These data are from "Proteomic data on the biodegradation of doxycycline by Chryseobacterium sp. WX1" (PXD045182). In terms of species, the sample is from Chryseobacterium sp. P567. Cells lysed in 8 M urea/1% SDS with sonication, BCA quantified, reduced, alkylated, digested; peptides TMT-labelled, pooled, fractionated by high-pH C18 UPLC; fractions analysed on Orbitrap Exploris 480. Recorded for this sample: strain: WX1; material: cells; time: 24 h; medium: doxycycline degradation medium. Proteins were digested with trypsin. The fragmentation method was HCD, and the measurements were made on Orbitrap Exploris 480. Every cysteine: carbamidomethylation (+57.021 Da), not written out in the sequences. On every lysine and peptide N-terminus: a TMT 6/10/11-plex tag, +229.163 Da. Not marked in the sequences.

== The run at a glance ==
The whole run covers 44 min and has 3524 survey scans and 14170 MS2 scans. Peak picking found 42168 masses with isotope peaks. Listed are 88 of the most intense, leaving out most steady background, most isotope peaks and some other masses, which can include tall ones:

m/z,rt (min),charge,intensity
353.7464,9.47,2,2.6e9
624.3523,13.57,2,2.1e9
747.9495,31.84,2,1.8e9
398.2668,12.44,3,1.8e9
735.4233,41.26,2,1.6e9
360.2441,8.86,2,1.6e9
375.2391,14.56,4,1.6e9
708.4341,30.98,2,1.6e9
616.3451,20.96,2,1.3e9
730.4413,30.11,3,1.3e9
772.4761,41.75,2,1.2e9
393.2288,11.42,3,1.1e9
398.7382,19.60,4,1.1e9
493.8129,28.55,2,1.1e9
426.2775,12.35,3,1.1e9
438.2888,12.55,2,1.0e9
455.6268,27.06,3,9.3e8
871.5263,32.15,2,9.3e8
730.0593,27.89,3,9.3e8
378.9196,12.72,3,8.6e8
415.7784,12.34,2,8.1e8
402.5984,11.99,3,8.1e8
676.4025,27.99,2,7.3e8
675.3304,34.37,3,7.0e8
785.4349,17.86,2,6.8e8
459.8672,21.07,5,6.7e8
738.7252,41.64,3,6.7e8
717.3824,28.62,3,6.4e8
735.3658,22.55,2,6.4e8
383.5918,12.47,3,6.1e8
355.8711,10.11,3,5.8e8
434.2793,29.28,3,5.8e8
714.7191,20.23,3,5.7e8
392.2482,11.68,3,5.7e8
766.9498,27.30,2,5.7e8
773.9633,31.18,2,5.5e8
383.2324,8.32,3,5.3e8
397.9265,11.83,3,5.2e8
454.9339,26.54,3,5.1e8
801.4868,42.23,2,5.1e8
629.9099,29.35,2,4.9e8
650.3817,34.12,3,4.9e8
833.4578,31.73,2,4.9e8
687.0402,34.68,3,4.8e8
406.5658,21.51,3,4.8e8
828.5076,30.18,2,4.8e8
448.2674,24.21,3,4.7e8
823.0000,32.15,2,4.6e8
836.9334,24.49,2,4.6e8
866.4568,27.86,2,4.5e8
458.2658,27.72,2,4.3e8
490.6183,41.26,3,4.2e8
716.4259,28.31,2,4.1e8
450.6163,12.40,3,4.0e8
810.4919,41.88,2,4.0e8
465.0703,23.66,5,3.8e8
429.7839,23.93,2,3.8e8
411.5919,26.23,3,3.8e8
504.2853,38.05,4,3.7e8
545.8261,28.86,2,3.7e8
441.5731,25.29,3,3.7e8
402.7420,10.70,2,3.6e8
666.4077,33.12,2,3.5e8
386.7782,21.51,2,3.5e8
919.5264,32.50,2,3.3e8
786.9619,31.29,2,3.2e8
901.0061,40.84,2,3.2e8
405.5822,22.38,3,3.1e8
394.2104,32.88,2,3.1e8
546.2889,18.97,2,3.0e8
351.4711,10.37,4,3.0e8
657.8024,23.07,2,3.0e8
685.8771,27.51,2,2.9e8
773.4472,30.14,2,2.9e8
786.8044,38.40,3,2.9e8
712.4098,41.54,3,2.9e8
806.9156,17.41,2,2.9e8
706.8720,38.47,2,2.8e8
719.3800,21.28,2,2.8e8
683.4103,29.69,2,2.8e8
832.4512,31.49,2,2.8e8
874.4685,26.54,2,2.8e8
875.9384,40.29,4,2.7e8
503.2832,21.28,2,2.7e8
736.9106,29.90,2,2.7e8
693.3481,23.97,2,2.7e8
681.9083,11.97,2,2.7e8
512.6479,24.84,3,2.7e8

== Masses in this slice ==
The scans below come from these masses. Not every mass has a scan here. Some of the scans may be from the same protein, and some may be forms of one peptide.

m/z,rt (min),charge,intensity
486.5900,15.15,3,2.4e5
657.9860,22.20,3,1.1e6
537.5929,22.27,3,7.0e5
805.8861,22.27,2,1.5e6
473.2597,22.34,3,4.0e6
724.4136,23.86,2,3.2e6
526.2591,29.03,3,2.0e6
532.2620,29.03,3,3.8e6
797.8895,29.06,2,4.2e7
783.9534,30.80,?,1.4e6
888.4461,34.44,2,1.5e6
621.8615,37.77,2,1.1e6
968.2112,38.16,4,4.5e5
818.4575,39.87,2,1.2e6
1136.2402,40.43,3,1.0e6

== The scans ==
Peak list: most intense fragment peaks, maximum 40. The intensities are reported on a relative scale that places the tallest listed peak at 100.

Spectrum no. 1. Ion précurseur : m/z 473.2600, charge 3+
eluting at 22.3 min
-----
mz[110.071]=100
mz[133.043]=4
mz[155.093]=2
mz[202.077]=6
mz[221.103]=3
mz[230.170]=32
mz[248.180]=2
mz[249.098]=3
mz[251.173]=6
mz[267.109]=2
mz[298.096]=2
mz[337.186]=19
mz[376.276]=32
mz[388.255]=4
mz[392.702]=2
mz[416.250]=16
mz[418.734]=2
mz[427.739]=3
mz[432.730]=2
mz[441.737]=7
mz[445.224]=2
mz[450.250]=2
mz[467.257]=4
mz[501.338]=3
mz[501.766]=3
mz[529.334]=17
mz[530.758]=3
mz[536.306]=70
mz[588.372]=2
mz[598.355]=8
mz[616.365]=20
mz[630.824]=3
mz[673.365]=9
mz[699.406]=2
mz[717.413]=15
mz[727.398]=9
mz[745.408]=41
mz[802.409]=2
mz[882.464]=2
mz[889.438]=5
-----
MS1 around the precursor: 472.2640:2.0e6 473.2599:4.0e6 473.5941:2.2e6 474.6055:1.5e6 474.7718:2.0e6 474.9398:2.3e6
Fragment ions: y1 (376.28), y2 (536.31), y3 (673.37), y3^2 (337.19), y4 (802.41), y5 (889.44), y5^2 (445.22), y6^2 (501.77), b1 (416.25), b2 (529.33), b3 (616.37), b4 (745.41), b5 (882.46), b5^2 (441.74), y4-H2O^2 (392.70), b3-H2O (598.36), b4-H2O (727.40), b5-H2O^2 (432.73), a1 (388.26), a2 (501.34), a3 (588.37), a4 (717.41), precursor-H2O^3 (467.26), int. EH-H2O (249.10), int. EH (267.11), int. HC (298.10), imm(H) (110.07), imm(C(cam)) (133.04), intact tag (230.17)
Peptide matches:
  WISEHCK (99%)

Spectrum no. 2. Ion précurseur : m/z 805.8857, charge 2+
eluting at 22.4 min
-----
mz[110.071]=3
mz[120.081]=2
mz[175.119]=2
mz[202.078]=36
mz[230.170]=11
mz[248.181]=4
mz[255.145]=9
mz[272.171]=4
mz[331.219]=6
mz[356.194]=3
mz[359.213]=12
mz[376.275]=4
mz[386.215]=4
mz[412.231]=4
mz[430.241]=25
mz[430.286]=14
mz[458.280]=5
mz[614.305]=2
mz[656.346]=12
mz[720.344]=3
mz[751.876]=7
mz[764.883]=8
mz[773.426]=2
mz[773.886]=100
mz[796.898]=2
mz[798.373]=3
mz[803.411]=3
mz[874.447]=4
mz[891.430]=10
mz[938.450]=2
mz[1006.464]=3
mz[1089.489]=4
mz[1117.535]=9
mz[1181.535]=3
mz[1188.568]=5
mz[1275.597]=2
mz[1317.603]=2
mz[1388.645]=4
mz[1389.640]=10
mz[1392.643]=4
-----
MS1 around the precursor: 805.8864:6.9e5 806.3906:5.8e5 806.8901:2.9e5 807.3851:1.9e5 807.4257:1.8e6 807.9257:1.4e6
Fragment ions: y1 (175.12), y2 (272.17), y4 (430.24), y9 (891.43), y10 (1006.46), b1 (359.21), b2 (458.28), b4 (720.34), b6 (938.45), b9 (1181.54), y2-NH3 (255.15), y3-NH3 (356.19), y4-H2O (412.23), y11-CH4SO (1089.49), y12-CH4SO (1188.57), b4-CH4SO (656.35), b5-CH4SO (803.41), b6-CH4SO (874.45), b9-CH4SO (1117.54), a1 (331.22), a2 (430.29), precursor-CH4SO^2 (773.89), imm(F) (120.08), intact tag (230.17)
Peptide matches:
  EVM[+15.9949]DFAAGDGTPR (99%)

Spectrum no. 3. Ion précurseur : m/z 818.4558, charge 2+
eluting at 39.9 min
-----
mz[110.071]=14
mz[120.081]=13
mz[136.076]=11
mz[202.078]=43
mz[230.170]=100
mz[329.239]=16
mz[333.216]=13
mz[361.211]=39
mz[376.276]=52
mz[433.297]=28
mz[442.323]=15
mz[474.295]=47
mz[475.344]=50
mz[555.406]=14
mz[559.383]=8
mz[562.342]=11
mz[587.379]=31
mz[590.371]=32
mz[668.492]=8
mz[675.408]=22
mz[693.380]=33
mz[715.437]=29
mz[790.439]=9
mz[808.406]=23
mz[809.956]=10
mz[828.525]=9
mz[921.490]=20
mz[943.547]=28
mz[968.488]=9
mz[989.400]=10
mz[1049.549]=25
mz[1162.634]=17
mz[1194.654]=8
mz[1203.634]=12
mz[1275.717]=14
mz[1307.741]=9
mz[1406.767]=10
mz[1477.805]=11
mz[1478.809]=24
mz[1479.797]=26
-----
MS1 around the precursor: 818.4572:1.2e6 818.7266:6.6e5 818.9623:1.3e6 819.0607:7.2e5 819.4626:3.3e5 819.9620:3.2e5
Fragment ions: y1 (376.28), y2 (433.30), y3 (562.34), y4 (693.38), y5 (808.41), y6 (921.49), y7 (1049.55), y8 (1162.63), y9 (1275.72), b1 (361.21), b2 (474.30), b3 (587.38), b4 (715.44), b5 (828.53), b6 (943.55), b8 (1203.63), a1 (333.22), a3 (559.38), precursor-NH3^2 (809.96), intact tag (230.17)
Peptide matches:
  MLIQLDMEGK (90%)

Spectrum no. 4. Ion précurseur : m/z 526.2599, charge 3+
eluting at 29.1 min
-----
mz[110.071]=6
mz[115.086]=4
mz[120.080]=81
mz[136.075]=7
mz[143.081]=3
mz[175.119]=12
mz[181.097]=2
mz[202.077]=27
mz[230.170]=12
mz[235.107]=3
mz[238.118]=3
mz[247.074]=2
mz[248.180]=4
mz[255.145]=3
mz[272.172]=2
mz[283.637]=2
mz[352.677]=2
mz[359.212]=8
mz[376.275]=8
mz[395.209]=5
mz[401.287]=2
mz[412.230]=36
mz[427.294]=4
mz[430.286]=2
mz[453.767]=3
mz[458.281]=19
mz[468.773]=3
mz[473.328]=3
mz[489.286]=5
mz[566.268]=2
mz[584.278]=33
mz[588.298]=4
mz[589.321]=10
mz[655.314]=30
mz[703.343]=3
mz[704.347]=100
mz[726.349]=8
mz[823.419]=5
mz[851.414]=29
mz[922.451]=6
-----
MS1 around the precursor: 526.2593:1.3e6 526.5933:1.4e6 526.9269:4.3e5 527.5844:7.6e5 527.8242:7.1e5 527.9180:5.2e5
Relative to scan 2, this peptide measures about 34.00 Da lighter. Recurring here: scan 2's b1, b2, y1 and y2.
Fragment ions: y1 (175.12), y2 (272.17), y4 (412.23), y6 (584.28), y7 (655.31), y8 (726.35), b1 (359.21), b2 (458.28), b3 (589.32), b4 (704.35), b5 (851.41), b6 (922.45), y2-NH3 (255.15), y6-H2O (566.27), y6-H2O^2 (283.64), a2 (430.29), a5 (823.42), int. AA-CO (115.09), int. AA (143.08), int. T[-18.0106]P (181.10), int. GT[-18.0106]P (238.12), int. MD (247.07), imm(F) (120.08), intact tag (230.17)
Peptide matches:
  EVMDFAAGDGT[-18.0106]PR (90%)

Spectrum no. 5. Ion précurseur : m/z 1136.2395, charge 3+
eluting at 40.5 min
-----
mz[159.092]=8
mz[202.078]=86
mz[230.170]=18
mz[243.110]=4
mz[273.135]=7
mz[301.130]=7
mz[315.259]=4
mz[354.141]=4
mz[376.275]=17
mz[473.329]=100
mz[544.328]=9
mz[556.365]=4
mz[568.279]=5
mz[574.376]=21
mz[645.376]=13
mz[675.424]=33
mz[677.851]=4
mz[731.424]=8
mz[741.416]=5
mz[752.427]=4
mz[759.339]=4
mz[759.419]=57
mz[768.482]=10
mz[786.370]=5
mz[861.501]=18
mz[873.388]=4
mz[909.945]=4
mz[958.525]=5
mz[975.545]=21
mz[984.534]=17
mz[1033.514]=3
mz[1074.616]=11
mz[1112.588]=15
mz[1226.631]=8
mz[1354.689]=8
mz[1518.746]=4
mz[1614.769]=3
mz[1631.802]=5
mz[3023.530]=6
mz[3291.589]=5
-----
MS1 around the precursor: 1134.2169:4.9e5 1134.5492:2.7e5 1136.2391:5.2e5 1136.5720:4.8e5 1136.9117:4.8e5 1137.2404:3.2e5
Fragment ions: y1 (376.28), y2 (473.33), y3 (574.38), y4 (675.42), y5 (861.50), y6 (975.55), y7 (1074.62), b3 (544.33), b4 (645.38), b5 (759.42), b7 (984.53), b8 (1112.59), b9 (1226.63), b10 (1354.69), b12 (1631.80), y3-H2O (556.37), y6-NH3 (958.53), b5-H2O (741.42), b12-NH3 (1614.77), a1 (315.26), a5 (731.42), int. QN (243.11), int. NW-CO (273.14), int. NW (301.13), int. PQQNQY (759.34), imm(W) (159.09), intact tag (230.17)
Peptide matches:
  LSNTNPQQNQYNWGTN[+0.9840]ELVNWTTPK (75%)
  LSNTNPQQNQYN[+0.9840]WGTNELVNWTTPK (15%)

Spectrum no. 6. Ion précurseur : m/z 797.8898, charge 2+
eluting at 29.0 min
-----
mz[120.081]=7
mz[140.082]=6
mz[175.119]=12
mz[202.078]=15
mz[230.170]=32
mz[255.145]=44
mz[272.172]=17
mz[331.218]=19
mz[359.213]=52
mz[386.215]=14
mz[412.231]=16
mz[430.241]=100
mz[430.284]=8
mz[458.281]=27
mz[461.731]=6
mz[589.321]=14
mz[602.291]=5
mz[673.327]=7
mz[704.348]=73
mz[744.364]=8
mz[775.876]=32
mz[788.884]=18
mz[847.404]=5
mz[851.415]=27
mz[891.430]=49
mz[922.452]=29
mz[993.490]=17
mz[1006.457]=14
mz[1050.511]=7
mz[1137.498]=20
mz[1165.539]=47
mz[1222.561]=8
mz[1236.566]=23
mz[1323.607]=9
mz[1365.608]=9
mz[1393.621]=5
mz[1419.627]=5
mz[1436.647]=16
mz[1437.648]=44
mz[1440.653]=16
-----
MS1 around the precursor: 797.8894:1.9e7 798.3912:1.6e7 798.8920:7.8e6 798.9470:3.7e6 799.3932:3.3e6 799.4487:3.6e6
Relative to scan 2, the neutral mass is about 15.99 Da lighter. The peaks in common include that scan's b1, b2, y1, y2, y4, y9 and y10. Moved by the same mass: that scan's b4 to 704.35, b6 to 922.45, b9 to 1165.54.
Fragment ions: y1 (175.12), y2 (272.17), y4 (430.24), y6 (602.29), y7 (673.33), y8 (744.36), y9 (891.43), y10 (1006.46), y11 (1137.50), y12 (1236.57), b1 (359.21), b2 (458.28), b3 (589.32), b4 (704.35), b5 (851.42), b6 (922.45), b7 (993.49), b8 (1050.51), b9 (1165.54), b10 (1222.56), b11 (1323.61), y2-NH3 (255.15), y4-H2O (412.23), a1 (331.22), a2 (430.28), precursor-H2O^2 (788.88), imm(F) (120.08), intact tag (230.17)
Peptide matches:
  EVMDFAAGDGTPR (99%)

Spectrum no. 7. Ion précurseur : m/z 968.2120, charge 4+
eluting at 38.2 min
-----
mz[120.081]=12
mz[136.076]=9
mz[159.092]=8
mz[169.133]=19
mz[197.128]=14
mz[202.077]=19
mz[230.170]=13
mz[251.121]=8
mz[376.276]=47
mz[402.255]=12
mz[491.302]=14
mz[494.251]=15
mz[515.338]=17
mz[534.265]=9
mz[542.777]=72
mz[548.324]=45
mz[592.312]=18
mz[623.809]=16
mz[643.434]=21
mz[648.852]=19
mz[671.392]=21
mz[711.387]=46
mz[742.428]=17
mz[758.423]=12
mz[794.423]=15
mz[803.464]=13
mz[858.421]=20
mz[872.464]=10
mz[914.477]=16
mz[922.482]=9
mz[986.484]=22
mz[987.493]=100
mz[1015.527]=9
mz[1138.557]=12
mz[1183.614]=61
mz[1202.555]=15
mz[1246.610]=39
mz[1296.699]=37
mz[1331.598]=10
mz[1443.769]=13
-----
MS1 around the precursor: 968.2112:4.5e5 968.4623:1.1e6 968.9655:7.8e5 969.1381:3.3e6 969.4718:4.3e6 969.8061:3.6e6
Fragment ions: y1 (376.28), y4 (643.43), y5 (803.46), y9 (1246.61), y9^2 (623.81), b2 (402.26), b5 (671.39), b6 (742.43), b8 (914.48), b9 (1015.53), imm(Y) (136.08), imm(W) (159.09), intact tag (230.17)
Peptide matches:
  ATPTAAGDTSEN[+0.9840]ALDWAGTYEATVPCADCPGIK (85%)
  ATPTAAGDTSENALDWAGTYEATVPCADCPGIK isolated at M+1 (5%)
The extra dalton could be deamidation or an isotope peak.

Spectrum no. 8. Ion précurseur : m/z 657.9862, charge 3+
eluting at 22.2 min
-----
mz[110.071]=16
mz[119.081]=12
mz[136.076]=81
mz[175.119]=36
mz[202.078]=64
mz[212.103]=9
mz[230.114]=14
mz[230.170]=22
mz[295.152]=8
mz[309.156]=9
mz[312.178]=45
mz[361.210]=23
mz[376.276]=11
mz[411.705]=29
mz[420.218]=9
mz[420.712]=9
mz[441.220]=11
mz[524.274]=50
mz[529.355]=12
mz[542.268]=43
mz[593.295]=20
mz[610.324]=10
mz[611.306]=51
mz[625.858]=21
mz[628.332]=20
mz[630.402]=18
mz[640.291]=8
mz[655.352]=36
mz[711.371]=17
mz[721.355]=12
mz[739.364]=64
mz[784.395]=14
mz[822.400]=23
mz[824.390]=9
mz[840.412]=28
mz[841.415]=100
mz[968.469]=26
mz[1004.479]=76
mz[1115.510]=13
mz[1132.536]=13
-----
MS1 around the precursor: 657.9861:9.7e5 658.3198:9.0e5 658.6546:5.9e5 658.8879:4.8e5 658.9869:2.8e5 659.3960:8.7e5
Fragment ions: y1 (175.12), y2 (312.18), y3 (441.22), y4 (542.27), y5 (655.35), y6 (784.40), y7 (841.42), y8 (1004.48), y9 (1132.54), b3 (611.31), b4 (739.36), b5 (840.41), b6 (968.47), y2-NH3 (295.15), y7-NH3 (824.39), y9-NH3 (1115.51), b3-H2O (593.30), b4-H2O (721.36), b5-H2O (822.40), a4 (711.37), int. QT-H2O (212.10), int. QT (230.11), imm(H) (110.07), imm(Y) (136.08), intact tag (230.17)
Peptide matches:
  M[+15.9949]YAQTQYGEITEHR (99%)

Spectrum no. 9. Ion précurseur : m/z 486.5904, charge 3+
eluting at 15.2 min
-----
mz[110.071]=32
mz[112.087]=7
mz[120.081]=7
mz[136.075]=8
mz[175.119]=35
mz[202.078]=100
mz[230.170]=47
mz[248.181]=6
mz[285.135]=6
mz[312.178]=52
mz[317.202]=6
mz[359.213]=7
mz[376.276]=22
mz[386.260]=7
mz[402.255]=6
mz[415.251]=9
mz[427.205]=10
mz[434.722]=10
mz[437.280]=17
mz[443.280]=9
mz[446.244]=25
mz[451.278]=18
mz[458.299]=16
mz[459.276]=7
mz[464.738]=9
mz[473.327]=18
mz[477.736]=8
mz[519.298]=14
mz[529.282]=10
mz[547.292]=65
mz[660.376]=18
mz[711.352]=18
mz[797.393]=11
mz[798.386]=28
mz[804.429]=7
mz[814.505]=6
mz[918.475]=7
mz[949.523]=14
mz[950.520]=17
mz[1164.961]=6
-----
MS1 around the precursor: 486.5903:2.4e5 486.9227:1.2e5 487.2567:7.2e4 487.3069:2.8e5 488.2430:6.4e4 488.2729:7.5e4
Fragment ions: y1 (175.12), y2 (312.18), y3 (427.21), y6 (711.35), y7 (798.39), b2 (446.24), b3 (547.29), b4 (660.38), b6 (804.43), b7 (918.48), b3-H2O (529.28), a3 (519.30), imm(H) (110.07), imm(R-NH3) (112.09), intact tag (230.17)
Peptide matches:
  TN[+0.9840]TISGNIN[+0.9840]HR (98%)

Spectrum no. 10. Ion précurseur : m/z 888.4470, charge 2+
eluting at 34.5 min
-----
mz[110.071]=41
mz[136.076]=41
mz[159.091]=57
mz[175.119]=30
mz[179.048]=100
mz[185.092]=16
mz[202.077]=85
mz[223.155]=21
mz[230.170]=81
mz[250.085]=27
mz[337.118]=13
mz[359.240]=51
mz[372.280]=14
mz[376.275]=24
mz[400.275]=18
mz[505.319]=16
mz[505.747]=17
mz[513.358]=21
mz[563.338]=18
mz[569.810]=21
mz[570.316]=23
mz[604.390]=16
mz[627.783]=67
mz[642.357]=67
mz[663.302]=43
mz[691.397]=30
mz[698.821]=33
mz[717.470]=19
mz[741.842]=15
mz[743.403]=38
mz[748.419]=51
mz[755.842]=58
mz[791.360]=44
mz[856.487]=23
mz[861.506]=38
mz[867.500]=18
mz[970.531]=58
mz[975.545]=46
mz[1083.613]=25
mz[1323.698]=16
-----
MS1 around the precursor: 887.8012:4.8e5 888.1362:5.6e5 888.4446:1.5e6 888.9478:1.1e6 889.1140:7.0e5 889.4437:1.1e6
Fragment ions: y1 (179.05), y2 (250.09), y3 (337.12), b3 (563.34), b4 (691.40), b5 (748.42), b6 (861.51), b7 (975.55), imm(Y) (136.08), intact tag (230.17)
Peptide matches:
  YGLQGINYTTVSAC (99%)

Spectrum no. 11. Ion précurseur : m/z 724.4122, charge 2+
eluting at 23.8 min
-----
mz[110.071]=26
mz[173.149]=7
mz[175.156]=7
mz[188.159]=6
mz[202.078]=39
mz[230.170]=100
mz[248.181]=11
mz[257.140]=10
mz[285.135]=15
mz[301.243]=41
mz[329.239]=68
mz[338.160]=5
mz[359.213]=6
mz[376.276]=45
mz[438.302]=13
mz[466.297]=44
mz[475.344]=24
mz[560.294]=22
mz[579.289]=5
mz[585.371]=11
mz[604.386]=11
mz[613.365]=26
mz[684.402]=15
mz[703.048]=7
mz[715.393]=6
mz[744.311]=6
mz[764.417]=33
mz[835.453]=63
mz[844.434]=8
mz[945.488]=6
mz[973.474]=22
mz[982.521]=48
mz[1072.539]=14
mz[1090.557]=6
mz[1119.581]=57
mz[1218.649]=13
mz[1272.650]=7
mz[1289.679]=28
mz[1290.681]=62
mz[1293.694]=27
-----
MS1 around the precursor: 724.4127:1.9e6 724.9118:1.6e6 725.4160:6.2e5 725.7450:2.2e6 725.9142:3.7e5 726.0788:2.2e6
Fragment ions: y1 (376.28), y2 (475.34), y3 (604.39), y4 (764.42), y5 (835.45), y6 (982.52), y7 (1119.58), y7^2 (560.29), b1 (329.24), b2 (466.30), b3 (613.37), b4 (684.40), b5 (844.43), b6 (973.47), b7 (1072.54), a1 (301.24), a2 (438.30), a3 (585.37), int. HF-CO (257.14), int. HF (285.14), imm(H) (110.07), intact tag (230.17)
Peptide matches:
  VHFACEVK (99%)

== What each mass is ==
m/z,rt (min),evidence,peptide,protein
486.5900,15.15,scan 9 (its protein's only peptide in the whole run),TN[+0.9840]TISGNIN[+0.9840]HR,SusC/RagA family TonB-linked outer membrane protein (A0AAD0YUD4) (rests on one peptide)
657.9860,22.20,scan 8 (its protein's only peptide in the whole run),M[+15.9949]YAQTQYGEITEHR,SRPBCC domain-containing protein (A0A411DRB8) (rests on one peptide)
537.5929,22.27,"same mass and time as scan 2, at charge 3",EVM[+15.9949]DFAAGDGTPR,fabF
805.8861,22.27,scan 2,EVM[+15.9949]DFAAGDGTPR,fabF
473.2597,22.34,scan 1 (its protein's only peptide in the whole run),WISEHCK,nnrE (rests on one peptide)
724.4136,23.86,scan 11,VHFACEVK,fabF
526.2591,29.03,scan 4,EVMDFAAGDGT[-18.0106]PR,fabF
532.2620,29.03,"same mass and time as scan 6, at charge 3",EVMDFAAGDGTPR,fabF
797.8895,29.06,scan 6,EVMDFAAGDGTPR,fabF
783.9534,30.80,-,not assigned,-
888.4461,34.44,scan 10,YGLQGINYTTVSAC,fabF
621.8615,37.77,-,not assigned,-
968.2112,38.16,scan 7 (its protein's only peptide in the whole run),ATPTAAGDTSEN[+0.9840]ALDWAGTYEATVPCADCPGIK,Copper resistance protein NlpE (A0A411DU31) (rests on one peptide)
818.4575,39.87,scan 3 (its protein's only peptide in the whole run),MLIQLDMEGK,Copper resistance protein NlpE (A0A411DU31) (rests on one peptide)
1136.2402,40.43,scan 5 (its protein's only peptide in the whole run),LSNTNPQQNQYNWGTN[+0.9840]ELVNWTTPK (uncertain),S9 family peptidase (A0A411DKF9) (rests on one peptide)

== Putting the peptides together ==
- Scans 2, 4, 6, 10 and 11: 3 peptides of 3-oxoacyl-[acyl-carrier-protein] synthase 2 (fabF, A0A411DRI8, Chryseobacterium indologenes). These scans cover residues 46-53, 116-128 and 150-163 of its 413 residues.
- Scans 3 and 7: 2 peptides of Copper resistance protein NlpE (EU348_11790, A0A411DU31, Chryseobacterium indologenes). These scans cover residues 48-80 and 136-145 of its 160 residues.